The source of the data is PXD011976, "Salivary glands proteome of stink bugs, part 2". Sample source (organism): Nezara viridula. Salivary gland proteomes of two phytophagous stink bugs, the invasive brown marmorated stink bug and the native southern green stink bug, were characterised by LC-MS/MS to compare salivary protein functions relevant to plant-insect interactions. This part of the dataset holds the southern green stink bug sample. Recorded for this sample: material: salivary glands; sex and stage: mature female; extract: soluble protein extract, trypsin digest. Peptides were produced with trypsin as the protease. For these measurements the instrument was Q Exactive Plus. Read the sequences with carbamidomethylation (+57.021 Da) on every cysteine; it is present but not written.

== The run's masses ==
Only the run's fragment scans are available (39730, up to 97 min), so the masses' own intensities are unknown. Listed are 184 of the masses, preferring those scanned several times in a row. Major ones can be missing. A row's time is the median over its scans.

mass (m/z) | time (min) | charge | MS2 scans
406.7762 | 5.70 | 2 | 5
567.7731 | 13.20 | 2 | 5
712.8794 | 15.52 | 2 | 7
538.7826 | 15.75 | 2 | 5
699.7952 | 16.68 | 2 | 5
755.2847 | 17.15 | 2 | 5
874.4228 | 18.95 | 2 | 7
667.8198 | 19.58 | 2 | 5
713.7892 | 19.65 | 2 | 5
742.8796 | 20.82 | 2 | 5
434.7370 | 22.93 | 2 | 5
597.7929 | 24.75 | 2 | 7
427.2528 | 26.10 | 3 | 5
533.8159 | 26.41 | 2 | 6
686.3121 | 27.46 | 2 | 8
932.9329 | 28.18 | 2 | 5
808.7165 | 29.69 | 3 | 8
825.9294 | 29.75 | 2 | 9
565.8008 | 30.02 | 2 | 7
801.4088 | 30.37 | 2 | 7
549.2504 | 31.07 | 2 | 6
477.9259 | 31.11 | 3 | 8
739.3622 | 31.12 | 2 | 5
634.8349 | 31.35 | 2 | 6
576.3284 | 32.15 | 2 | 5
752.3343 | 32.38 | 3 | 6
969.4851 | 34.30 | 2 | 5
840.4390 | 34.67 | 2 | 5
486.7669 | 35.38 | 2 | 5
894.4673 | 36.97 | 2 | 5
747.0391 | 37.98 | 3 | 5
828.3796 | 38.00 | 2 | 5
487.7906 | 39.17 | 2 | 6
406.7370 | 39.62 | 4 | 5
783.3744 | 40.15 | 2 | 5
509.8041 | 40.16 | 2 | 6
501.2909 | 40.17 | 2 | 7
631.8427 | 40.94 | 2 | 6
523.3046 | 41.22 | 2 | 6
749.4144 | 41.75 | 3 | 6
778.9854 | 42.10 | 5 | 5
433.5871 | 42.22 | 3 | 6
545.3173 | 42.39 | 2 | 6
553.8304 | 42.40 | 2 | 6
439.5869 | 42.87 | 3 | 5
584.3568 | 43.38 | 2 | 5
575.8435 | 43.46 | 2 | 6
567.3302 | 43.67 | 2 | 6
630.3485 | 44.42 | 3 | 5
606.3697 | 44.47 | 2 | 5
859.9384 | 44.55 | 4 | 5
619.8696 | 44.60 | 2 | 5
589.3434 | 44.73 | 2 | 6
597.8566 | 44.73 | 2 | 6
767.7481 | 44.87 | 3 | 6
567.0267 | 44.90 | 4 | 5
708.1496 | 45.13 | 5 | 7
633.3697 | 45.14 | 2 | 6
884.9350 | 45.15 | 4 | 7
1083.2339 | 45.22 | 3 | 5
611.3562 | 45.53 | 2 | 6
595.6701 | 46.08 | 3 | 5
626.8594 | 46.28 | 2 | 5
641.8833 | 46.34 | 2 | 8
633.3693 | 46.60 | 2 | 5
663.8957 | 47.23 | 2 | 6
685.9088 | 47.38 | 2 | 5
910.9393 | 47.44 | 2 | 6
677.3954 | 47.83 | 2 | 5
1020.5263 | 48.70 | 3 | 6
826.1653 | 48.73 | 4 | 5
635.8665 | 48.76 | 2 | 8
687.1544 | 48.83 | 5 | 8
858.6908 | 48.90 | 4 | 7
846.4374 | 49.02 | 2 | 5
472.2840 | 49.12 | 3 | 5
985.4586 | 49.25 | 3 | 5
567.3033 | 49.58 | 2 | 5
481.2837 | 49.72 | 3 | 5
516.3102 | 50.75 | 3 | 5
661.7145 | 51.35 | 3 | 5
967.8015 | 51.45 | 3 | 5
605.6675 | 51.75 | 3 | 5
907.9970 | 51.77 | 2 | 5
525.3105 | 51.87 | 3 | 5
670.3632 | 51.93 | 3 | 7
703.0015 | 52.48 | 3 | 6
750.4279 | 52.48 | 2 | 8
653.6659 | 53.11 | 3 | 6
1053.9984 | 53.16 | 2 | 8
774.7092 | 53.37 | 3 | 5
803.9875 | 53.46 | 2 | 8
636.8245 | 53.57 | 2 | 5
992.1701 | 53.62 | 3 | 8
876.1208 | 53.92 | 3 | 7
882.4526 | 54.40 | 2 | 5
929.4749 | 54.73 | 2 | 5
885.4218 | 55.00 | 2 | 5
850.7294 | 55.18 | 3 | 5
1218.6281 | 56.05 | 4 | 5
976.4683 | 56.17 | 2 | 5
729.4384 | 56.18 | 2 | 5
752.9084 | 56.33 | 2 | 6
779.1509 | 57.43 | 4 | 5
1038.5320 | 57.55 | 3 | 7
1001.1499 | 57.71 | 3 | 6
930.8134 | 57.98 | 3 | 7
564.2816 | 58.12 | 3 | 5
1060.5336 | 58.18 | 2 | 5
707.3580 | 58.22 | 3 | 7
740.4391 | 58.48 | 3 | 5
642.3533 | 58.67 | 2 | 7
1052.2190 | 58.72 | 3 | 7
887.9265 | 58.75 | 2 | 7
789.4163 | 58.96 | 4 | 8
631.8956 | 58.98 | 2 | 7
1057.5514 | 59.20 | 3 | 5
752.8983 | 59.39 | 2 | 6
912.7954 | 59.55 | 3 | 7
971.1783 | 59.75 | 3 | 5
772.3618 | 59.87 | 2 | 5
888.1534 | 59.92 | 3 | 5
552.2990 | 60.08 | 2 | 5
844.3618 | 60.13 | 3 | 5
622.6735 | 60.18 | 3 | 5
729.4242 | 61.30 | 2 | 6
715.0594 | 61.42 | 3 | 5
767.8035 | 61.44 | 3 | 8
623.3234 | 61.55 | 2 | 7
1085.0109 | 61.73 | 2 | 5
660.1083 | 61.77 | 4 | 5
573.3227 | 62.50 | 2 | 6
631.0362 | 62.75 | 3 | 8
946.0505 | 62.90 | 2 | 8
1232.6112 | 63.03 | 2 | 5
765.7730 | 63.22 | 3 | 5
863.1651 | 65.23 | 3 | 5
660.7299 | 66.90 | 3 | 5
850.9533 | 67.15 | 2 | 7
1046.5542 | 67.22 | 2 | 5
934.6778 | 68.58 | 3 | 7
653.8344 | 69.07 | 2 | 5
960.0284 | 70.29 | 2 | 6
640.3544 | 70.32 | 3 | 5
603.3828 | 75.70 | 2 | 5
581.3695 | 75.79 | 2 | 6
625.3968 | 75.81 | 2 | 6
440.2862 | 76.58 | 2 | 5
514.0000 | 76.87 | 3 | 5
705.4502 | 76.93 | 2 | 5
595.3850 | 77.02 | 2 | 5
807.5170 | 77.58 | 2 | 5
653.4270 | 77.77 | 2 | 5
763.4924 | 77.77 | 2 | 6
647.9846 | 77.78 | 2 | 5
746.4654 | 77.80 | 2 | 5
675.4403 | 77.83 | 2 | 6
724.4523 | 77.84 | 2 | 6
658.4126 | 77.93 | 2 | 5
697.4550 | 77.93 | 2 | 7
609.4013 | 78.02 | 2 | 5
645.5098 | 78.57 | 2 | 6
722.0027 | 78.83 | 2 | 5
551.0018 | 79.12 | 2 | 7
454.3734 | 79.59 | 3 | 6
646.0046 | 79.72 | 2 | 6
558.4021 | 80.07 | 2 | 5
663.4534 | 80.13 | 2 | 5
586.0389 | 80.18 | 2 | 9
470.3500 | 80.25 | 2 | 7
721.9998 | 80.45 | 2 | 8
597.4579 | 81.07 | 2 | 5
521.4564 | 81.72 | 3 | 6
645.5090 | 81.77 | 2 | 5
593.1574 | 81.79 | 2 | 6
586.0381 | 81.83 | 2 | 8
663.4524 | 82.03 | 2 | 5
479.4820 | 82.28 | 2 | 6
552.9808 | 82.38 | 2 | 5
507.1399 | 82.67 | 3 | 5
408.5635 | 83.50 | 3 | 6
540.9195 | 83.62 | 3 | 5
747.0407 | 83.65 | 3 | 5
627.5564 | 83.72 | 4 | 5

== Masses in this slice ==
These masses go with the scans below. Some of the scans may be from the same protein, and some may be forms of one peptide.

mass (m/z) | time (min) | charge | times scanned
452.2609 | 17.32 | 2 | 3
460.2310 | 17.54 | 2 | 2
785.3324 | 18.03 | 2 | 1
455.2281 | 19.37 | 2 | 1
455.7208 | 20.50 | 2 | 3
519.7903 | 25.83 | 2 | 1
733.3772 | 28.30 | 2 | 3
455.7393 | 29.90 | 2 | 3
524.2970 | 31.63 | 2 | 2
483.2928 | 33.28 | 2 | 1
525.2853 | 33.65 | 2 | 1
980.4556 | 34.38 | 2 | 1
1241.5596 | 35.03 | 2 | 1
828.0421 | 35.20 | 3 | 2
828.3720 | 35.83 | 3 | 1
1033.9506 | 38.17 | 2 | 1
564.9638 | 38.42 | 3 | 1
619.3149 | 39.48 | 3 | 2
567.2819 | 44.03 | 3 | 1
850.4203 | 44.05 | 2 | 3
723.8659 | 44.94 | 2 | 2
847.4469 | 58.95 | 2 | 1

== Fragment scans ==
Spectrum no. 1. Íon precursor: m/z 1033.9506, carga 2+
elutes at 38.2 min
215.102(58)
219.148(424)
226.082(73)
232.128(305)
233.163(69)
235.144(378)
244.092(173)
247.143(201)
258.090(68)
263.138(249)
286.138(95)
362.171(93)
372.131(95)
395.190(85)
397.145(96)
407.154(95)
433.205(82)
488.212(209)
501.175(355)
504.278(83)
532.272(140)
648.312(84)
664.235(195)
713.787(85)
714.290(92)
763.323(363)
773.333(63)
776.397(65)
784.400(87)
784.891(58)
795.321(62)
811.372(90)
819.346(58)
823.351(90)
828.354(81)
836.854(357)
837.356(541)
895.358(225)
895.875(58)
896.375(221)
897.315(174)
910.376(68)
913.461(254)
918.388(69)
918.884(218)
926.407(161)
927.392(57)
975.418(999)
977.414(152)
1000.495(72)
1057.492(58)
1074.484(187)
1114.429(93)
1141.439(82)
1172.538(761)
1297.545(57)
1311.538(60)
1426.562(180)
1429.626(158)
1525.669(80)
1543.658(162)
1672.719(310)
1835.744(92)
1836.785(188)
Peak identities: y2 +VN 232.13 | y3 +Y 395.19 | y7 895.36 | b2 +FV 247.14 | b3 +D 362.17 | b5 +GL 532.27 | b7 +MI 776.40 | b8 +H 913.46 | b9 +S 1000.50 | b11 +GD 1172.54 | b13 +PC 1429.63 | b14 +N 1543.66 | b15 +E 1672.72 | b15^2 836.85 | b16 +Y 1835.74 | b16^2 918.39 | y2-NH3 215.10 | b14-H2O 1525.67 | b14-H2O^2 763.32 | b15-NH3^2 828.35 | a2 219.15 | a5 504.28 | int(DGL) 286.14 | int(PCN) 372.13 | int(HSGD) 397.15 | int(NEY) 407.15 | int(PCNE) 501.18 | int(PCNEY) 664.24 | b15^2 iso1 837.36
Proposed peptide: FVDGLMIHSGDPCNEYVN
Estimated confidence: firm, 99%
Protein: 40S ribosomal protein S3 (NEZAVI_LOCUS4029, A0A9P0GZE3)

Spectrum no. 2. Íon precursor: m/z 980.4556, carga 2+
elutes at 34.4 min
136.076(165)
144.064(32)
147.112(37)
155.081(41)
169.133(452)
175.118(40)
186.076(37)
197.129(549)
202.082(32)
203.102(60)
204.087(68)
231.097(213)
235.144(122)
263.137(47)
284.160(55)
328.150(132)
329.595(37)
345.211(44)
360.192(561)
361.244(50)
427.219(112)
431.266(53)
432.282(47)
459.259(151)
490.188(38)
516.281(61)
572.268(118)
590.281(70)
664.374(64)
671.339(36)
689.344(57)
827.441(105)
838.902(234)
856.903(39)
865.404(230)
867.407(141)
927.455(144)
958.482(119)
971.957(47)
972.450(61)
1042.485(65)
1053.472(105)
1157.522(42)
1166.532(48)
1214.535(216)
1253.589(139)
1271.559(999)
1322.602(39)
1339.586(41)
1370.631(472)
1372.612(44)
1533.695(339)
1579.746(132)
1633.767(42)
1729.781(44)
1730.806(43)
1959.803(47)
Peak identities: y1 +K 147.11 | y3 +TL 361.24 | y4 +A 432.28 | y8 927.46 | y9 +D 1042.49 | y10 +D 1157.52 | y11 +G 1214.54 | y12 +G 1271.56 | y13 +V 1370.63 | y14 +Y 1533.70 | y16^2 +PV 865.40 | b2 +TE 231.10 | b3 +P 328.15 | b4 +V 427.22 | b5 +Y 590.28 | b6 +V 689.34 | y16-NH3^2 856.90 | b5-H2O 572.27 | b6-H2O 671.34 | a2 203.10 | int(PV-CO) 169.13 | int(PV) 197.13 | int(VY-CO) 235.14 | int(VY) 263.14 | int(PVY) 360.19 | int(PVYV) 459.26 | int(PVYVG) 516.28 | immonium Y 136.08
Proposed peptide: TEPVYVGGDDSYNMATLK
Estimated confidence: firm, 99%
Protein: ATP-dependent RNA helicase (NEZAVI_LOCUS7215, A0A9P0H893)

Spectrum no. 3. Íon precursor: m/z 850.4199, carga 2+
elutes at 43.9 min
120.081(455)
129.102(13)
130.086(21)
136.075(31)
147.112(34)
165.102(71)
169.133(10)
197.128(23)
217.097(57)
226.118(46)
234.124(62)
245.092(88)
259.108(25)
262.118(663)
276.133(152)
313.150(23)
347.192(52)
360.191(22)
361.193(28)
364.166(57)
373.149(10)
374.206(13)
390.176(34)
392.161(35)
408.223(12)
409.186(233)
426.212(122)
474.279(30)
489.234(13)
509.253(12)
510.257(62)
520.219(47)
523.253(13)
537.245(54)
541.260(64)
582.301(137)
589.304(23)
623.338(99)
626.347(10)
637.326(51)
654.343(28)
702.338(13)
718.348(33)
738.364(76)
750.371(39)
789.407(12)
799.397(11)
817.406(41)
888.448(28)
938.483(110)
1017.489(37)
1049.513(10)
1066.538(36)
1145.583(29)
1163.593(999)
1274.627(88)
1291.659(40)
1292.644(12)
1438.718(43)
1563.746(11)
Peak identities: y1 +K 147.11 | y3 +AE 347.19 | y4 +Y 510.26 | y5 +L 623.34 | y6 +D 738.36 | y8 +SL 938.48 | y9 +Q 1066.54 | y10 +P 1163.59 | y10^2 582.30 | y11 +Q 1291.66 | y12 +F 1438.72 | b2 +FN 262.12 | b3 +F 409.19 | b4 +Q 537.25 | y1-H2O 129.10 | y1-NH3 130.09 | y9-NH3 1049.51 | y10-H2O 1145.58 | y11-NH3 1274.63 | y11-H2O^2 637.33 | b2-NH3 245.09 | b3-NH3 392.16 | b4-NH3 520.22 | a2 234.12 | a4 509.25 | int(QP) 226.12 | int(FQ) 276.13 | int(PQS) 313.15 | int(NFQ) 390.18 | int(PQSLD) 541.26 | int(PQSLDL) 654.34 | immonium F 120.08 | immonium Y 136.08
Proposed peptide: FNFQPQSLDLYAEK
Estimated confidence: firm, 99%
Protein: 40S ribosomal protein S3 (NEZAVI_LOCUS4029, A0A9P0GZE3)

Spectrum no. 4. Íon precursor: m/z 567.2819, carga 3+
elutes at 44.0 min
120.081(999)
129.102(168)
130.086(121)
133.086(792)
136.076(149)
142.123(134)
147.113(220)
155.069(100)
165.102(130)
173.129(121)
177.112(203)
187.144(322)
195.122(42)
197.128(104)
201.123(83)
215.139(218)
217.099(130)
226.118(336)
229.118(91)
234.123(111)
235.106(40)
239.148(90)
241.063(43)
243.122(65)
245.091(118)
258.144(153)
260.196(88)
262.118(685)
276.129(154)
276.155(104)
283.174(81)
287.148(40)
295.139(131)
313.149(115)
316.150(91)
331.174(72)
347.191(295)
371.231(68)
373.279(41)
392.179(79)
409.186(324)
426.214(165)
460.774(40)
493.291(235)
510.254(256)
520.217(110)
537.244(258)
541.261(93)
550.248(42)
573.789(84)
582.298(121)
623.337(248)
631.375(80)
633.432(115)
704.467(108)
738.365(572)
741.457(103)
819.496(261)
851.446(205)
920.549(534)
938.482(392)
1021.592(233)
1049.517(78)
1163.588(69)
Same neutral mass as scan 3, at another charge and at about the same time. The peaks in common include that scan's y1, y3, y4, y5, y6, y8, y10 and y10^2.
Peak identities: y1 +K 147.11 | y2 +E 276.16 | y3 +A 347.19 | y4 +Y 510.25 | y5 +L 623.34 | y6 +D 738.37 | y7 +L 851.45 | y8 +S 938.48 | y10 +PQ 1163.59 | y10^2 582.30 | b2 +FN 262.12 | b3 +F 409.19 | b4 +Q 537.24 | y1-H2O 129.10 | y1-NH3 130.09 | y2-H2O 258.14 | y9-NH3 1049.52 | y10-NH3^2 573.79 | b2-NH3 245.09 | b4-NH3 520.22 | a2 234.12 | int(SL-CO) 173.13 | int(SL) 201.12 | int(QP) 226.12 | int(LD) 229.12 | int(YA) 235.11 | int(PQS-H2O) 295.14 | int(PQS) 313.15 | int(SLD) 316.15 | int(DLY) 392.18 | int(PQSLD) 541.26 | immonium F 120.08 | immonium Y 136.08
Proposed peptide: FNFQPQSLDLYAEK
Estimated confidence: firm, 99%
Protein: 40S ribosomal protein S3 (NEZAVI_LOCUS4029, A0A9P0GZE3)

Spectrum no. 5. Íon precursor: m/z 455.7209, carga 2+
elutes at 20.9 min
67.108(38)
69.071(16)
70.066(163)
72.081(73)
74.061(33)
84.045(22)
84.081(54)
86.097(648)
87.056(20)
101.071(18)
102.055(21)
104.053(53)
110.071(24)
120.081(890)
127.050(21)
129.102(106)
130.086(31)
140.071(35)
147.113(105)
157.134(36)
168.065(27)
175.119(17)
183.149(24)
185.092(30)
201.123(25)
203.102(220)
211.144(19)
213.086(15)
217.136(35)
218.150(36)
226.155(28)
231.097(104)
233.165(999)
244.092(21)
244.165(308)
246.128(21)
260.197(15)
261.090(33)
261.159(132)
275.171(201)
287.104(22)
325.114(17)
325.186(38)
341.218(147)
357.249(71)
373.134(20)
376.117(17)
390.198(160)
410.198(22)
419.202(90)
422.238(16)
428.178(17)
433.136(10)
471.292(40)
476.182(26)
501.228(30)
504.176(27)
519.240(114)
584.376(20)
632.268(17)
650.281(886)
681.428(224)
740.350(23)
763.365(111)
Peak identities: y1 +K 147.11 | y2 +A 218.15 | y3 +G 275.17 | y4 +N[Deamidated] 390.20 | y5 +E 519.24 | y6 +M 650.28 | y7 +I 763.37 | b2 +FI 261.16 | y1-H2O 129.10 | y1-NH3 130.09 | y2-NH3 201.12 | y5-H2O 501.23 | y6-H2O 632.27 | a2 233.17 | int(N[Deamidated]GA) 244.09 | int(ME) 261.09 | int(EN[Deamidated]GA) 373.13 | int(MEN[Deamidated]) 376.12 | int(MEN[Deamidated]G) 433.14 | immonium E-H2O 84.05 | immonium K-NH3 84.08 | immonium L/I 86.10 | immonium E 102.06 | immonium M 104.05 | immonium F 120.08
Proposed peptide: FIMEN[Deamidated]GAK
Estimated confidence: firm, 99%
Protein: 40S ribosomal protein S3 (NEZAVI_LOCUS4029, A0A9P0GZE3)

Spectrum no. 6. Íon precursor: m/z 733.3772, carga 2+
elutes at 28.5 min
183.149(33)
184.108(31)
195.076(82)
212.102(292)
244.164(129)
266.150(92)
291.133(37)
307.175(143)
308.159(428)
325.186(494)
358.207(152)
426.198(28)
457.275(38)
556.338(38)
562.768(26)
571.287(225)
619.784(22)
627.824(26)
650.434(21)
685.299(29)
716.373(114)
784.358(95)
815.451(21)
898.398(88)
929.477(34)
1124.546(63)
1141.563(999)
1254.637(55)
Peak identities: y2 +PK 244.16 | y3 +N 358.21 | y4 +V 457.28 | y5 +V 556.34 | y6 +C 716.37 | y7 +V 815.45 | y8 +N 929.48 | y10 +PD 1141.56 | y10^2 571.29 | y11 +L 1254.64 | y11^2 627.82 | b2 +NP 212.10 | b3 +L 325.19 | y10-NH3 1124.55 | y10-NH3^2 562.77 | b2-NH3 195.08 | b3-H2O 307.18 | b3-NH3 308.16 | a2 184.11 | int(PDNV) 426.20 | int(PDNVCV) 685.30
Proposed peptide: NPLPDNVCVVNPK
Estimated confidence: firm, 99%
Protein: 40S ribosomal protein S3 (NEZAVI_LOCUS4029, A0A9P0GZE3)

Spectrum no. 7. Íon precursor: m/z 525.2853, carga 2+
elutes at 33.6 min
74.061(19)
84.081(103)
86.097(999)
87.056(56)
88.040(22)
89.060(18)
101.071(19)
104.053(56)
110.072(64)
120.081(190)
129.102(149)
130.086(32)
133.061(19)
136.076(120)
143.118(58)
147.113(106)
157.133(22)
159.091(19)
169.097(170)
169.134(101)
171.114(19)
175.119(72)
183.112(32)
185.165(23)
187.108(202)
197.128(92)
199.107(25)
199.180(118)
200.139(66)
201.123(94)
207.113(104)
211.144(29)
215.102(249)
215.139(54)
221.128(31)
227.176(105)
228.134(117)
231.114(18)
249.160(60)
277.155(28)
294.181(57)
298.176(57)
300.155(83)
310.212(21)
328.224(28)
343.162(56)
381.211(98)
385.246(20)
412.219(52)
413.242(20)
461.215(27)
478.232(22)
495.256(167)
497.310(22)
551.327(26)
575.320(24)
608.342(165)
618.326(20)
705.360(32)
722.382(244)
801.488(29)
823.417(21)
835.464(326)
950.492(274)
Peak identities: y1 +K 147.11 | y2 +F 294.18 | y3 +S 381.21 | y4 +N 495.26 | y5 +I 608.34 | y6 +N 722.38 | y7 +L 835.46 | y8 +D 950.49 | b2 +VD 215.10 | y1-H2O 129.10 | y1-NH3 130.09 | y2-NH3 277.16 | y4-NH3 478.23 | y6-NH3 705.36 | a2 187.11 | int(LN-CO) 200.14 | int(LN) 228.13 | int(DLN) 343.16 | immonium K-NH3 84.08 | immonium L/I 86.10 | immonium N 87.06 | immonium D 88.04 | immonium F 120.08
Proposed peptide: VDLNINSFK
Estimated confidence: firm, 99%
Protein: a variant or close relative of ATP-dependent RNA helicase (NEZAVI_LOCUS7215, A0A9P0H893)

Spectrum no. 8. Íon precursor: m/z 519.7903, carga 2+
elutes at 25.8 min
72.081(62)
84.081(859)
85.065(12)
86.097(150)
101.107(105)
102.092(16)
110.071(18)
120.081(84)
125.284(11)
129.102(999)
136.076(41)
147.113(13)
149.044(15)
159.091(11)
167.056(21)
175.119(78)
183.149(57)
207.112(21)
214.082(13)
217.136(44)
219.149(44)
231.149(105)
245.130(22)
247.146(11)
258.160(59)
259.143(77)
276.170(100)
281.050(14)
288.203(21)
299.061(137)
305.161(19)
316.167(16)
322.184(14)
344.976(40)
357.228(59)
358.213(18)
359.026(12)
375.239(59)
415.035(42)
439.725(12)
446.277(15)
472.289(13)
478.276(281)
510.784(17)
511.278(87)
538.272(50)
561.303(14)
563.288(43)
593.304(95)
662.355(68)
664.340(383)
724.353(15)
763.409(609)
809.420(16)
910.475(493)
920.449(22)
Peak identities: y1 +R 175.12 | y2 +F 322.18 | y4 +GV 478.28 | y5 +D 593.30 | y6 +A 664.34 | y7 +V 763.41 | y8 +F 910.48 | b2 +KF 276.17 | b3 +V 375.24 | b4 +A 446.28 | b5 +D 561.30 | y2-NH3 305.16 | b2-H2O 258.16 | b2-NH3 259.14 | b3-H2O 357.23 | b3-NH3 358.21 | a1 101.11 | precursor-H2O^2 510.78 | precursor-NH3^2 511.28 | int(FV-CO) 219.15 | int(FV) 247.15 | immonium V 72.08 | immonium K-NH3 84.08 | immonium F 120.08
Proposed peptide: KFVADGVFR
Estimated confidence: firm, 99%
Protein: 40S ribosomal protein S3 (NEZAVI_LOCUS4029, A0A9P0GZE3)

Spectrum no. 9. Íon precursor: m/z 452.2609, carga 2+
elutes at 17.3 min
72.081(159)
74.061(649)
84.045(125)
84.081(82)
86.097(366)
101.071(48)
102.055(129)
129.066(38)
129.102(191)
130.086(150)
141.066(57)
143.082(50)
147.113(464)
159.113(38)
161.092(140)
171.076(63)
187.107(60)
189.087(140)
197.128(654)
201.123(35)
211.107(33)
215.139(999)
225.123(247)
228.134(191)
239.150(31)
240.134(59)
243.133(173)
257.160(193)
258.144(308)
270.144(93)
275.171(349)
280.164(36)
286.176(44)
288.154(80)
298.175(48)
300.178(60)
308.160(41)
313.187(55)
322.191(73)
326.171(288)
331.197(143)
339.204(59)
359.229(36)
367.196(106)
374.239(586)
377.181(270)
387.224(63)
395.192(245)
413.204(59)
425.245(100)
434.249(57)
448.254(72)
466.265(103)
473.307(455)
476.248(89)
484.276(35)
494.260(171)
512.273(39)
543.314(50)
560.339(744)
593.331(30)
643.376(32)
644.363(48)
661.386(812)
Peak identities: y1 +K 147.11 | y2 +Q 275.17 | y3 +V 374.24 | y4 +V 473.31 | y5 +S 560.34 | y6 +T 661.39 | y6^2 331.20 | b2 +EL 243.13 | y1-H2O 129.10 | y1-NH3 130.09 | y2-H2O 257.16 | y2-NH3 258.14 | y5-NH3 543.31 | y6-H2O 643.38 | y6-NH3 644.36 | y6-H2O^2 322.19 | b2-H2O 225.12 | b3-H2O 326.17 | b4-H2O 413.20 | b5-H2O 512.27 | a1 102.06 | a2 215.14 | int(SV-CO) 159.11 | int(TS-CO) 161.09 | int(TS-H2O) 171.08 | int(SV) 187.11 | int(TS) 189.09 | int(VQ) 228.13 | int(TSV-H2O) 270.14 | int(SVV) 286.18 | int(TSV) 288.15 | int(TSVV) 387.22 | immonium V 72.08 | immonium T 74.06 | immonium E-H2O 84.05 | immonium K-NH3 84.08 | immonium L/I 86.10 | immonium Q 101.07
Proposed peptide: ELTSVVQK
Estimated confidence: firm, 99%
Protein: 40S ribosomal protein S3 (NEZAVI_LOCUS4029, A0A9P0GZE3)

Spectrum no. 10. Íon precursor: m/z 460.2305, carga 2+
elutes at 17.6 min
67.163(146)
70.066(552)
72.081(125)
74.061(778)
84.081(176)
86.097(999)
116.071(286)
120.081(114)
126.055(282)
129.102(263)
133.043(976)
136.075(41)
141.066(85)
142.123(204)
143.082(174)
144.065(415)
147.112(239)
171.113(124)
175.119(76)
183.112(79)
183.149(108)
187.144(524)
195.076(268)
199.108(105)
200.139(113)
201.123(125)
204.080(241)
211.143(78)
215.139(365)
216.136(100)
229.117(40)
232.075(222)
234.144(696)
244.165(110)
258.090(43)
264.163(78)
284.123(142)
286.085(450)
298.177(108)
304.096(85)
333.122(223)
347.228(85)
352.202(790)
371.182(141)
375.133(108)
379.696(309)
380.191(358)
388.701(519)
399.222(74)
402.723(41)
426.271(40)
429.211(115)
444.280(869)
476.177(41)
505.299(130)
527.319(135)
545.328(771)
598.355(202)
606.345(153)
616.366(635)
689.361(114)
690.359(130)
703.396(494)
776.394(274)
Peak identities: y1 +K 147.11 | y2 +S 234.14 | y3 +I 347.23 | y4 +P 444.28 | y5 +T 545.33 | y6 +A 616.37 | y7 +C 776.39 | y7^2 388.70 | b1 +[Acetyl]-T 144.07 | b2 +C 304.10 | b3 +A 375.13 | b4 +T 476.18 | y1-H2O 129.10 | y2-H2O 216.14 | y4-H2O 426.27 | y5-H2O 527.32 | y5-H2O^2 264.16 | y6-H2O 598.36 | y7-H2O^2 379.70 | y7-NH3^2 380.19 | b2-H2O 286.09 | a1 116.07 | int(TP-CO) 171.11 | int(IS-H2O) 183.11 | int(PI-CO) 183.15 | int(TP) 199.11 | int(IS) 201.12 | int(CA-CO) 204.08 | int(PI) 211.14 | int(CA) 232.08 | int(PIS) 298.18 | int(CAT) 333.12 | int(TPIS) 399.22 | immonium P 70.07 | immonium T 74.06 | immonium K-NH3 84.08 | immonium L/I 86.10 | immonium C(cam) 133.04
Proposed peptide: [Acetyl]-TCATPISK
Estimated confidence: firm, 99%
Protein: 40S ribosomal protein S3 (NEZAVI_LOCUS4029, A0A9P0GZE3)

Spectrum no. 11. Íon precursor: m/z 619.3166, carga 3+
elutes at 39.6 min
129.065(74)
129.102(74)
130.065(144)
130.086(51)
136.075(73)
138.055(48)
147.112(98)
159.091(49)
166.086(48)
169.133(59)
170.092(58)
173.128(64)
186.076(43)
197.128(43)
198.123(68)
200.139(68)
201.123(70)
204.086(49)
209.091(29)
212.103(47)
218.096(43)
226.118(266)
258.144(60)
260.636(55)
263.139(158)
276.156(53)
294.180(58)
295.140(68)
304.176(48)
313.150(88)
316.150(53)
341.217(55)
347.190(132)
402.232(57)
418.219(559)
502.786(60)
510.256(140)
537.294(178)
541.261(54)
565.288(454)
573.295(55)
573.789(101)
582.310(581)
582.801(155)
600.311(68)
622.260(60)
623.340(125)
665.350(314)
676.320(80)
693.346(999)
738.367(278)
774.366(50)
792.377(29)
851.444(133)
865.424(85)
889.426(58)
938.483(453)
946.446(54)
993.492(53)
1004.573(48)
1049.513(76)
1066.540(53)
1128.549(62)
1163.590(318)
Against scan 3, the neutral mass is about 156.10 Da heavier. Shared peaks include scan 3's y1, y3, y4, y5, y6, y8, y9 and y10. Moved by the same mass: scan 3's b2 to 418.22 (b3 here), b3 to 565.29 (b4 here), b4 to 693.35 (b5 here).
Peak identities: y1 +K 147.11 | y2 +E 276.16 | y3 +A 347.19 | y4 +Y 510.26 | y5 +L 623.34 | y6 +D 738.37 | y7 +L 851.44 | y8 +S 938.48 | y9 +Q 1066.54 | y10 +P 1163.59 | b2 +RF 304.18 | b3 +N 418.22 | b4 +F 565.29 | b5 +Q 693.35 | y1-H2O 129.10 | y1-NH3 130.09 | y2-H2O 258.14 | y9-NH3 1049.51 | y10-H2O^2 573.30 | y10-NH3^2 573.79 | b5-NH3 676.32 | a4 537.29 | a5 665.35 | int(SL-CO) 173.13 | int(QP-CO) 198.12 | int(SL) 201.12 | int(QP) 226.12 | int(PQS-H2O) 295.14 | int(PQS) 313.15 | int(SLD) 316.15 | int(PQSLD) 541.26 | immonium Y 136.08
Proposed peptide: RFNFQPQSLDLYAEK
Estimated confidence: firm, 99%
Protein: 40S ribosomal protein S3 (NEZAVI_LOCUS4029, A0A9P0GZE3)

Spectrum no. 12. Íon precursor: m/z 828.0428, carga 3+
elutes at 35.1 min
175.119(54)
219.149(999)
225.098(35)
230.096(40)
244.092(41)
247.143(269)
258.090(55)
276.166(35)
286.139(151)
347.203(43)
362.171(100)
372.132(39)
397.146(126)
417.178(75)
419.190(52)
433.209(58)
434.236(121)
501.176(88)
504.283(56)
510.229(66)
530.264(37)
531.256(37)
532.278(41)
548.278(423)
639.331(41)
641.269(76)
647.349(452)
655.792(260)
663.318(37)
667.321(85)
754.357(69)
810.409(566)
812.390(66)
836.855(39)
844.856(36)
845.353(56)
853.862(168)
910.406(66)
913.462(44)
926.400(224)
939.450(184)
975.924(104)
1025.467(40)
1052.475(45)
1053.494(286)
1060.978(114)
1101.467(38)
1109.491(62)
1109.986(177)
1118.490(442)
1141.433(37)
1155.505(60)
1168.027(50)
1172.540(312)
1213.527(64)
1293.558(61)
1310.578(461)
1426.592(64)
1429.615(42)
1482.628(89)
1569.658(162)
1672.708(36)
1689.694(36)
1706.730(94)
Compared with scan 1, this peptide measures about 415.22 Da heavier. The peaks in common include scan 1's b2, b3, b5, b8, b11, b13, b15 and b15^2. Moved by the same mass: scan 1's y2 to 647.35 (y6 here), y3 to 810.41 (y7 here), y7 to 1310.58 (y11 here).
Peak identities: y1 +R 175.12 | y2 +T 276.17 | y3 +A 347.20 | y4 +S 434.24 | y5 +N 548.28 | y6 +V 647.35 | y7 +Y 810.41 | y8 +E 939.45 | y9 +N 1053.49 | y10 +C 1213.53 | y11 +P 1310.58 | y11^2 655.79 | y13 +GD 1482.63 | y14 +S 1569.66 | y15 +H 1706.73 | y15^2 853.86 | y16^2 +I 910.41 | y17^2 +M 975.92 | y19^2 +GL 1060.98 | y20^2 +D 1118.49 | y21^2 +V 1168.03 | b2 +FV 247.14 | b3 +D 362.17 | b4 +G 419.19 | b5 +L 532.28 | b6 +M 663.32 | b8 +IH 913.46 | b11 +SGD 1172.54 | b13 +PC 1429.62 | b15 +NE 1672.71 | b15^2 836.86 | y5-H2O 530.26 | y5-NH3 531.26 | y11-NH3 1293.56 | y15-NH3 1689.69 | y15-H2O^2 844.86 | y15-NH3^2 845.35 | y20-H2O^2 1109.49 | y20-NH3^2 1109.99 | a2 219.15 | a5 504.28 | int(HS) 225.10 | int(PC-CO) 230.10 | int(NE) 244.09 | int(PC) 258.09 | int(DGL) 286.14 | int(PCN) 372.13 | int(HSGD) 397.15 | int(DGLM) 417.18 | int(PCNE) 501.18
Proposed peptide: FVDGLMIHSGDPCNEYVNSATR
Estimated confidence: firm, 99%
Protein: 40S ribosomal protein S3 (NEZAVI_LOCUS4029, A0A9P0GZE3)

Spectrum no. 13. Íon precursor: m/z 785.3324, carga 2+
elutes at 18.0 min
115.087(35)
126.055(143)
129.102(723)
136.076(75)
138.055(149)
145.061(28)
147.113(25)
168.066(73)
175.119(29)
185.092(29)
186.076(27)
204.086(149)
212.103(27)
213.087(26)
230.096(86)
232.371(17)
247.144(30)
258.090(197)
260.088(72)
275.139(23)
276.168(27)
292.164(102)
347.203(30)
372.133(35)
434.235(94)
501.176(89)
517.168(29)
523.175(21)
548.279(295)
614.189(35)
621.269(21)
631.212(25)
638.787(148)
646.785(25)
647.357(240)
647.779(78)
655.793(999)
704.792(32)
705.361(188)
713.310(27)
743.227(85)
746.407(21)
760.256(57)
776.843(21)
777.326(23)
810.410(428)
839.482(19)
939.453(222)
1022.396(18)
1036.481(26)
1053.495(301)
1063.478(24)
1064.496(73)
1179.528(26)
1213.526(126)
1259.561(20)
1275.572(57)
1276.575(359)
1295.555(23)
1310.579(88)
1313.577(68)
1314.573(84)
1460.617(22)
Relative to scan 12, this peptide measures about 912.46 Da lighter. The peaks in common include scan 12's y4, y5, y7, y8, y9, y10, y11 and y11^2. Moved by the same mass: that scan's b11 to 260.09 (b3 here), b13 to 517.17 (b5 here), b15 to 760.26 (b7 here).
Peak identities: y1 +R 175.12 | y2 +T 276.17 | y3 +A 347.20 | y4 +S 434.24 | y5 +N 548.28 | y7 +YV 810.41 | y8 +E 939.45 | y9 +N 1053.50 | y10 +C 1213.53 | y11 +P 1310.58 | y11^2 655.79 | y12^2 +D 713.31 | b2 +SG 145.06 | b3 +D 260.09 | b5 +PC 517.17 | b6 +N 631.21 | b7 +E 760.26 | b9 +YV 1022.40 | y11-H2O^2 646.79 | y12-NH3^2 704.79 | b6-NH3 614.19 | b7-NH3 743.23 | int(DP-CO) 185.09 | int(DP) 213.09 | int(PC-CO) 230.10 | int(PC) 258.09 | int(PCN) 372.13 | int(PCNE) 501.18 | immonium Y 136.08
Proposed peptide: SGDPCNEYVNSATR
Estimated confidence: firm, 99%
Protein: 40S ribosomal protein S3 (NEZAVI_LOCUS4029, A0A9P0GZE3)

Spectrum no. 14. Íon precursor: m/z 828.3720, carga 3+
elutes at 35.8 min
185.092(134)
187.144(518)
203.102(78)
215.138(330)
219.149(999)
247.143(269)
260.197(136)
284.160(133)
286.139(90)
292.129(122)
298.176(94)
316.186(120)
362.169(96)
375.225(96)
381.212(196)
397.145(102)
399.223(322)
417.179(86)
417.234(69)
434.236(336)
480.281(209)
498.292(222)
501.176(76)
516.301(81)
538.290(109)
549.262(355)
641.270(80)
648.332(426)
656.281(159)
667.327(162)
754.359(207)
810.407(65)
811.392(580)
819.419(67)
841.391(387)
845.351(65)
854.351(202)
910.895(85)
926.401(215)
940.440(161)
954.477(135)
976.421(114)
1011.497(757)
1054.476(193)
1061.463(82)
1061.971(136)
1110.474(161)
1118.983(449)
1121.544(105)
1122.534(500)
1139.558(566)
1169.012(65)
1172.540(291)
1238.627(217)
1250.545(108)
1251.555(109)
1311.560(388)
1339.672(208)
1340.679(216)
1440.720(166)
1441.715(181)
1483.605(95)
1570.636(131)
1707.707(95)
Compared with scan 12, the neutral mass is about 0.99 Da heavier. Shared peaks include that scan's b2, b3, b11 and y4. Moved by the same mass: that scan's y5 to 549.26, y6 to 648.33, y7 to 811.39, y8 to 940.44, y9 to 1054.48.
Peak identities: y4 434.24 | y5 +N[Deamidated] 549.26 | y6 +V 648.33 | y7 +Y 811.39 | y8 +E 940.44 | y9 +N 1054.48 | y11 +PC 1311.56 | y11^2 656.28 | y13 +GD 1483.61 | y14 +S 1570.64 | y15 +H 1707.71 | y15^2 854.35 | y16^2 +I 910.90 | y17^2 +M 976.42 | y19^2 +GL 1061.46 | y20^2 +D 1118.98 | b2 +FV 247.14 | b3 +D 362.17 | b11 1172.54 | y15-H2O^2 845.35 | y20-NH3^2 1110.47 | a2 219.15 | int(DGL) 286.14 | int(HSGD) 397.15 | int(DGLM) 417.18 | int(PCNE) 501.18 | y19^2 iso1 1061.97
Proposed peptide: FVDGLMIHSGDPCNEYVN[Deamidated]SATR
Estimated confidence: firm, 99%
Protein: 40S ribosomal protein S3 (NEZAVI_LOCUS4029, A0A9P0GZE3)

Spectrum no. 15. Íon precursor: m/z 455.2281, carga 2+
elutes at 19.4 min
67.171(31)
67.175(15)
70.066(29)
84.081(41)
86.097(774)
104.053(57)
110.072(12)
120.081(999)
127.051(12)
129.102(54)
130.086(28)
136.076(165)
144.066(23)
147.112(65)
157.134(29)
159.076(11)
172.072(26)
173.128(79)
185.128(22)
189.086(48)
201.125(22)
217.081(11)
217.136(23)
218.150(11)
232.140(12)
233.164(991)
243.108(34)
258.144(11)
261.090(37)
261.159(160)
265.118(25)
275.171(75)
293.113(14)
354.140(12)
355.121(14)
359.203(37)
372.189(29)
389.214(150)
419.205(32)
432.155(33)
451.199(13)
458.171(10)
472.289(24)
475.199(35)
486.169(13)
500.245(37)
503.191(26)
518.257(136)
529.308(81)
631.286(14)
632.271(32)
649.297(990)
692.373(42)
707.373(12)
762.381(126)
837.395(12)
Relative to scan 5, this peptide measures about 0.99 Da lighter. Recurring here: that scan's b2, y1, y2 and y3. Moved by the same mass: that scan's y4 to 389.21, y5 to 518.26, y6 to 649.30, y7 to 762.38.
Peak identities: y1 +K 147.11 | y2 +A 218.15 | y3 +G 275.17 | y4 +N 389.21 | y5 +E 518.26 | y6 +M 649.30 | y7 +I 762.38 | b2 +FI 261.16 | y1-H2O 129.10 | y1-NH3 130.09 | y2-NH3 201.13 | y3-NH3 258.14 | y4-NH3 372.19 | y5-H2O 500.25 | y6-H2O 631.29 | y6-NH3 632.27 | a2 233.16 | int(NG) 172.07 | int(NGA) 243.11 | int(ME) 261.09 | int(MENG) 432.16 | immonium K-NH3 84.08 | immonium L/I 86.10 | immonium M 104.05 | immonium F 120.08
Proposed peptide: FIMENGAK
Estimated confidence: firm, 99%
Protein: 40S ribosomal protein S3 (NEZAVI_LOCUS4029, A0A9P0GZE3)

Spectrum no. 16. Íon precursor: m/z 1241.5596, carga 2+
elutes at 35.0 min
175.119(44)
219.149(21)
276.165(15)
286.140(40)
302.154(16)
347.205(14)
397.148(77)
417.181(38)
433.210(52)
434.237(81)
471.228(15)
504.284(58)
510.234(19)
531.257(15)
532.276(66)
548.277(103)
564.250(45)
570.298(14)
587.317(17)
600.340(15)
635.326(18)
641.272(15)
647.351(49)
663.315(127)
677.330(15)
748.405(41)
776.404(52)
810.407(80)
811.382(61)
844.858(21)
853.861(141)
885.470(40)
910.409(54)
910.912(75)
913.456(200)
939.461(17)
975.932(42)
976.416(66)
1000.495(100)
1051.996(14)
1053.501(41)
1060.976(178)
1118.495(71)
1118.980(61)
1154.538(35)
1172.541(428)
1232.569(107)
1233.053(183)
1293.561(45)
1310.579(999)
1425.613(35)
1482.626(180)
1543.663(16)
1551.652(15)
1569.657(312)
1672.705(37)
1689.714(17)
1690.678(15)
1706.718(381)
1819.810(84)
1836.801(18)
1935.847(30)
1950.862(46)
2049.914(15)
The same neutral mass as scan 12, at another charge and at about the same time. The peaks in common include scan 12's y13, y14, y15, y15^2, y16^2, y17^2, y19^2 and y20^2.
Peak identities: y1 +R 175.12 | y2 +T 276.17 | y3 +A 347.21 | y4 +S 434.24 | y5 +N 548.28 | y6 +V 647.35 | y7 +Y 810.41 | y8 +E 939.46 | y9 +N 1053.50 | y11 +PC 1310.58 | y12 +D 1425.61 | y13 +G 1482.63 | y14 +S 1569.66 | y15 +H 1706.72 | y15^2 853.86 | y16 +I 1819.81 | y16^2 910.41 | y17 +M 1950.86 | y17^2 975.93 | y19^2 +GL 1060.98 | y20^2 +D 1118.50 | b5 532.28 | b6 +M 663.32 | b7 +I 776.40 | b8 +H 913.46 | b9 +S 1000.50 | b11 +GD 1172.54 | b14 +PCN 1543.66 | b15 +E 1672.71 | y5-NH3 531.26 | y11-NH3 1293.56 | y14-H2O 1551.65 | y15-NH3 1689.71 | y15-H2O^2 844.86 | b11-H2O 1154.54 | a2 219.15 | a5 504.28 | a6 635.33 | a7 748.41 | a8 885.47 | precursor-H2O^2 1232.57 | precursor-NH3^2 1233.05 | int(DGL) 286.14 | int(GLM) 302.15 | int(HSGD) 397.15 | int(DGLM) 417.18 | y16^2 iso1 910.91
Proposed peptide: FVDGLMIHSGDPCNEYVNSATR
Estimated confidence: firm, 99%
Protein: 40S ribosomal protein S3 (NEZAVI_LOCUS4029, A0A9P0GZE3)

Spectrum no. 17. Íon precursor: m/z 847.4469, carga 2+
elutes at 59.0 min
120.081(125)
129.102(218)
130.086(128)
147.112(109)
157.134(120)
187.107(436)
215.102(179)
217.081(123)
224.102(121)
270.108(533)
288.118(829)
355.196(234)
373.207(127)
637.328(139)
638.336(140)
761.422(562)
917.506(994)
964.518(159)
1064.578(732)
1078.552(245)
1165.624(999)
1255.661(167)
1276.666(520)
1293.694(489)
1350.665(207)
Peak identities: y1 +K 147.11 | y6 761.42 | y8 +GV 917.51 | y9 +F 1064.58 | y10 +T 1165.62 | y11 +Q 1293.69 | b2 +ES 217.08 | b3 +A 288.12 | y1-H2O 129.10 | y1-NH3 130.09 | y11-NH3 1276.67 | y11-H2O^2 638.34 | b3-H2O 270.11 | immonium F 120.08
Proposed peptide: ESAIQTFGVLQELMK
Estimated confidence: firm, 99%
Protein: ATP-dependent RNA helicase (NEZAVI_LOCUS7215, A0A9P0H893)

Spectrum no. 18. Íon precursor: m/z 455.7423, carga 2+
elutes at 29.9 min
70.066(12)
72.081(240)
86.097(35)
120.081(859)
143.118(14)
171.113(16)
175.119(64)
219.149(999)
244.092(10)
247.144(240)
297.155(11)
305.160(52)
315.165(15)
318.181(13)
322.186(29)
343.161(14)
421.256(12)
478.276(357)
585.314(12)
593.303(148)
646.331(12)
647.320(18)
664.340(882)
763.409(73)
Against scan 8, this peptide measures about 128.10 Da lighter. The peaks in common include scan 8's y1, y2, y4, y5, y6 and y7. Shifted by that mass: that scan's b3 to 247.14 (b2 here), b4 to 318.18 (b3 here).
Peak identities: y1 +R 175.12 | y2 +F 322.19 | y3 +V 421.26 | y4 +G 478.28 | y5 +D 593.30 | y5^2 297.16 | y6 +A 664.34 | y7 +V 763.41 | b2 +FV 247.14 | b3 +A 318.18 | y2-NH3 305.16 | y6-H2O 646.33 | y6-NH3 647.32 | a2 219.15 | int(VA-CO) 143.12 | int(VA) 171.11 | int(ADG) 244.09 | int(VADG) 343.16 | immonium V 72.08 | immonium F 120.08
Proposed peptide: FVADGVFR
Estimated confidence: firm, 99%
Protein: 40S ribosomal protein S3 (NEZAVI_LOCUS4029, A0A9P0GZE3)

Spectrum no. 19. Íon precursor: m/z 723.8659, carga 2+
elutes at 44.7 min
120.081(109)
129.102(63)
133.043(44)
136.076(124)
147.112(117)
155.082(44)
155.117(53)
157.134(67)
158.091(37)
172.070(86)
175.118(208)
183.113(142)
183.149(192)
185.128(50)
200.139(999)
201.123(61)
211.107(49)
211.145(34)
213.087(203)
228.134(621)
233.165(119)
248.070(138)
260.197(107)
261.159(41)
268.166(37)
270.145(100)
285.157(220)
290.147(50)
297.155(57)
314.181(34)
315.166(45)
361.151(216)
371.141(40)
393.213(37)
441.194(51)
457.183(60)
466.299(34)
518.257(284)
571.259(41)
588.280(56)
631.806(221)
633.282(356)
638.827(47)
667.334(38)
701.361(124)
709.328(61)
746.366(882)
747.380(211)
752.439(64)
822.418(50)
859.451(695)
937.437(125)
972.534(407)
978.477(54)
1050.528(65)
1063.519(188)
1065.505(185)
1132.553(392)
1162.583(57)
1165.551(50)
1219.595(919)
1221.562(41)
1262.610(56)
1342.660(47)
Peak identities: y1 +R 175.12 | y2 +D 290.15 | y4 +EV 518.26 | y5 +D 633.28 | y6 +I 746.37 | y7 +I 859.45 | y8 +L 972.53 | y10 +SC 1219.60 | b2 +NL 228.13 | b3 +S 315.17 | b5 +CL 588.28 | b6 +I 701.36 | y1-NH3 158.09 | b2-NH3 211.11 | b3-H2O 297.16 | b4-H2O 457.18 | a2 200.14 | int(LS-H2O) 183.11 | int(LS) 201.12 | int(SC) 248.07 | int(LSC) 361.15 | immonium C(cam) 133.04
Proposed peptide: NLSCLIIDEVDR
Estimated confidence: firm, 99%
Protein: ATP-dependent RNA helicase (NEZAVI_LOCUS7215, A0A9P0H893)

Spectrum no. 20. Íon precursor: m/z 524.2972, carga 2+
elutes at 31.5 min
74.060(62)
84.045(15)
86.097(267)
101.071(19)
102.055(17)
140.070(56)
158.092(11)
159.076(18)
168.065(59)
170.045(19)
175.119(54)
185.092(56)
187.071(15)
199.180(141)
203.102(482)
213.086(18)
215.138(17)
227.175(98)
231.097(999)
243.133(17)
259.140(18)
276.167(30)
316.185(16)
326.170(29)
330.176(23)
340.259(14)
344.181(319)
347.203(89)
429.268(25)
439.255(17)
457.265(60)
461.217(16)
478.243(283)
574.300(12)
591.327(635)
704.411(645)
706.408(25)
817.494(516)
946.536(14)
Peak identities: y1 +R 175.12 | y2 +T 276.17 | y3 +A 347.20 | y4 +M 478.24 | y5 +I 591.33 | y6 +I 704.41 | y7 +I 817.49 | y8 +E 946.54 | b2 +TE 231.10 | b3 +I 344.18 | b4 +I 457.27 | y1-NH3 158.09 | y2-NH3 259.14 | y3-NH3 330.18 | y4-NH3 461.22 | y5-NH3 574.30 | b2-H2O 213.09 | b3-H2O 326.17 | b4-H2O 439.26 | a1 74.06 | a2 203.10 | a3 316.19 | a4 429.27 | int(II-CO) 199.18 | int(EI-CO) 215.14 | int(II) 227.18 | int(EI) 243.13 | int(III) 340.26 | immonium E-H2O 84.05 | immonium L/I 86.10 | immonium E 102.06
Proposed peptide: TEIIIMATR
Estimated confidence: firm, 99%
Protein: 40S ribosomal protein S3 (NEZAVI_LOCUS4029, A0A9P0GZE3)

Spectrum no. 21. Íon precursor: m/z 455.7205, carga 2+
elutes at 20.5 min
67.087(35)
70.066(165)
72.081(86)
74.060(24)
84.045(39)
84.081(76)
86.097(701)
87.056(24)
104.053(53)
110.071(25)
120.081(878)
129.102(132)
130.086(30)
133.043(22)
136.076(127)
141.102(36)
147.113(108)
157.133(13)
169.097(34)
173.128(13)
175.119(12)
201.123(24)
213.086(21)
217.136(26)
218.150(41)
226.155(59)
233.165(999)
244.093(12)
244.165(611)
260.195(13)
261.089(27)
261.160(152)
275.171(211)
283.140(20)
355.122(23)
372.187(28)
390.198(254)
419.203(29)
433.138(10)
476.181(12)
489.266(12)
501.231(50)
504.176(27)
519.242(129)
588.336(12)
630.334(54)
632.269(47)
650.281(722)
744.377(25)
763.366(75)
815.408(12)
The same precursor as scan 5 and at about the same time. Recurring here: that scan's b2, y1, y2, y3, y4, y5, y6 and y7.
Peak identities: y1 +K 147.11 | y2 +A 218.15 | y3 +G 275.17 | y4 +N[Deamidated] 390.20 | y5 +E 519.24 | y6 +M 650.28 | y7 +I 763.37 | b2 +FI 261.16 | y1-H2O 129.10 | y1-NH3 130.09 | y2-NH3 201.12 | y4-H2O 372.19 | y5-H2O 501.23 | y6-H2O 632.27 | a2 233.17 | int(N[Deamidated]GA) 244.09 | int(ME) 261.09 | int(MEN[Deamidated]G) 433.14 | immonium E-H2O 84.05 | immonium K-NH3 84.08 | immonium L/I 86.10 | immonium M 104.05 | immonium F 120.08
Proposed peptide: FIMEN[Deamidated]GAK
Estimated confidence: firm, 99%
Protein: 40S ribosomal protein S3 (NEZAVI_LOCUS4029, A0A9P0GZE3)

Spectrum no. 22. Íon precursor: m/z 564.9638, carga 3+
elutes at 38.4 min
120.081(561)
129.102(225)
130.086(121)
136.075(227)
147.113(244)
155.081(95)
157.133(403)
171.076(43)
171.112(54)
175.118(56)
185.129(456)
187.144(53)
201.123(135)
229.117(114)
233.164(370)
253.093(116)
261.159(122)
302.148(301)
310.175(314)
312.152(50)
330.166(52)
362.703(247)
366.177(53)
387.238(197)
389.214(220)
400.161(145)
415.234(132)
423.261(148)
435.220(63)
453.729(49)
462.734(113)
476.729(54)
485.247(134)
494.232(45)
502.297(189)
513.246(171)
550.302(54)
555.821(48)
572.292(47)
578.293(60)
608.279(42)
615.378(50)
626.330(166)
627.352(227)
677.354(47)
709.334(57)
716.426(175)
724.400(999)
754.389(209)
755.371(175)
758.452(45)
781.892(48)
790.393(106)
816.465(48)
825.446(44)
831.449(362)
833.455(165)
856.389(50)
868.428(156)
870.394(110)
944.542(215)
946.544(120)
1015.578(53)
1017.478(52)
Peak identities: y1 +K 147.11 | y2 +Y 310.18 | y3 +I 423.26 | y5 +GF 627.35 | y6 +P 724.40 | y6^2 362.70 | y7 +T 825.45 | y13^2 790.39 | b2 +LF 261.16 | b4 +DH 513.25 | b5 +L 626.33 | b6 +Q 754.39 | b7 +N 868.43 | b8^2 +T 485.25 | y1-H2O 129.10 | y1-NH3 130.09 | y13-NH3^2 781.89 | b8-NH3^2 476.73 | a2 233.16 | int(PG) 155.08 | int(DH) 253.09 | int(PGF) 302.15 | int(DHL) 366.18 | int(FDH) 400.16 | int(PGFI) 415.23 | int(DHLQ) 494.23 | int(PGFIY) 578.29 | immonium F 120.08 | immonium Y 136.08
Proposed peptide: LFDHLQNTPGFIYK
Estimated confidence: firm, 99%
Protein: ATP-dependent RNA helicase (NEZAVI_LOCUS7215, A0A9P0H893)

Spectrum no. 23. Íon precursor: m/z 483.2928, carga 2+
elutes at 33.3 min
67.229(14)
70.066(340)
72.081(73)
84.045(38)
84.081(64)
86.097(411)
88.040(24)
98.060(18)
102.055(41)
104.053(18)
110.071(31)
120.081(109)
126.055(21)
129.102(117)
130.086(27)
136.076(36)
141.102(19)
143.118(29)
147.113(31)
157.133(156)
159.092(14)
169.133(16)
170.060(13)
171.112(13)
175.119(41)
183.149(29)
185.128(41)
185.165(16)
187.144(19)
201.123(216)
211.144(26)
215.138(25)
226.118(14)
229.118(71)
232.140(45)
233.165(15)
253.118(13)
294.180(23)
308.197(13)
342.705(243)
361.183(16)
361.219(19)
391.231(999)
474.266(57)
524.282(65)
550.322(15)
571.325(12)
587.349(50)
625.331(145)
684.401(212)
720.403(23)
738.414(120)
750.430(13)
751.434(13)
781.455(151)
Peak identities: y1 +R 175.12 | y2 +G 232.14 | y3 +E 361.18 | y4 +L 474.27 | y5 +L 587.35 | y5^2 294.18 | y6 +P 684.40 | y6^2 342.71 | y7 +P 781.46 | y7^2 391.23 | b2 +AI 185.13 | b4-H2O 361.22 | a2 157.13 | int(IP-CO) 183.15 | int(IP) 211.14 | int(IPP) 308.20 | int(PPLLE) 550.32 | immonium P 70.07 | immonium E-H2O 84.05 | immonium L/I 86.10 | immonium E 102.06
Proposed peptide: AIPPLLEGR
Estimated confidence: firm, 99%
Protein: ATP-dependent RNA helicase (NEZAVI_LOCUS7215, A0A9P0H893)

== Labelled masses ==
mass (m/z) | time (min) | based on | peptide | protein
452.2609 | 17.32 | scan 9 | ELTSVVQK | 40S ribosomal protein S3 (A0A9P0GZE3)
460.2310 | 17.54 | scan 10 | [Acetyl]-TCATPISK | 40S ribosomal protein S3 (A0A9P0GZE3)
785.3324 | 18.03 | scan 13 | SGDPCNEYVNSATR | 40S ribosomal protein S3 (A0A9P0GZE3)
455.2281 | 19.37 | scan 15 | FIMENGAK | 40S ribosomal protein S3 (A0A9P0GZE3)
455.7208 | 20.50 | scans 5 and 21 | FIMEN[Deamidated]GAK | 40S ribosomal protein S3 (A0A9P0GZE3)
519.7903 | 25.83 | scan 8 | KFVADGVFR | 40S ribosomal protein S3 (A0A9P0GZE3)
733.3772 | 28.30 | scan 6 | NPLPDNVCVVNPK | 40S ribosomal protein S3 (A0A9P0GZE3)
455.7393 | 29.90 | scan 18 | FVADGVFR | 40S ribosomal protein S3 (A0A9P0GZE3)
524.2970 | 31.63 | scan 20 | TEIIIMATR | 40S ribosomal protein S3 (A0A9P0GZE3)
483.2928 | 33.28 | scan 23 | AIPPLLEGR | ATP-dependent RNA helicase (A0A9P0H893)
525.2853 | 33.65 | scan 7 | VDLNINSFK | a variant or close relative of ATP-dependent RNA helicase (A0A9P0H893)
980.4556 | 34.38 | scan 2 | TEPVYVGGDDSYNMATLK | ATP-dependent RNA helicase (A0A9P0H893)
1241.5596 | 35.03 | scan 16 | FVDGLMIHSGDPCNEYVNSATR | 40S ribosomal protein S3 (A0A9P0GZE3)
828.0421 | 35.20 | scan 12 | FVDGLMIHSGDPCNEYVNSATR | 40S ribosomal protein S3 (A0A9P0GZE3)
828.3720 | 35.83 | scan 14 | FVDGLMIHSGDPCNEYVN[Deamidated]SATR | 40S ribosomal protein S3 (A0A9P0GZE3)
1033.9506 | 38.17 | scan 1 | FVDGLMIHSGDPCNEYVN | 40S ribosomal protein S3 (A0A9P0GZE3)
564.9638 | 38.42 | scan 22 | LFDHLQNTPGFIYK | ATP-dependent RNA helicase (A0A9P0H893)
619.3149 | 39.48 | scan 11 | RFNFQPQSLDLYAEK | 40S ribosomal protein S3 (A0A9P0GZE3)
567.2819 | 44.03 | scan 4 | FNFQPQSLDLYAEK | 40S ribosomal protein S3 (A0A9P0GZE3)
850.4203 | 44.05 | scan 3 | FNFQPQSLDLYAEK | 40S ribosomal protein S3 (A0A9P0GZE3)
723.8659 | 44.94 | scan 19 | NLSCLIIDEVDR | ATP-dependent RNA helicase (A0A9P0H893)
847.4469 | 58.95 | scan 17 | ESAIQTFGVLQELMK | ATP-dependent RNA helicase (A0A9P0H893)

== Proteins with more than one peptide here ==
- Scans 1, 3, 4, 5, 6, 8, 9, 10, 11, 12, 13, 14, 15, 16, 18, 20 and 21: 12 peptides of 40S ribosomal protein S3 (NEZAVI_LOCUS4029, A0A9P0GZE3). These scans cover residues 2-9, 12-20, 48-56, 70-92, 127-134, 154-175 and 204-216 of its 237 residues.
- Scans 2, 7, 17, 19, 22 and 23: 6 peptides of ATP-dependent RNA helicase (NEZAVI_LOCUS7215, A0A9P0H893) or of its close relatives.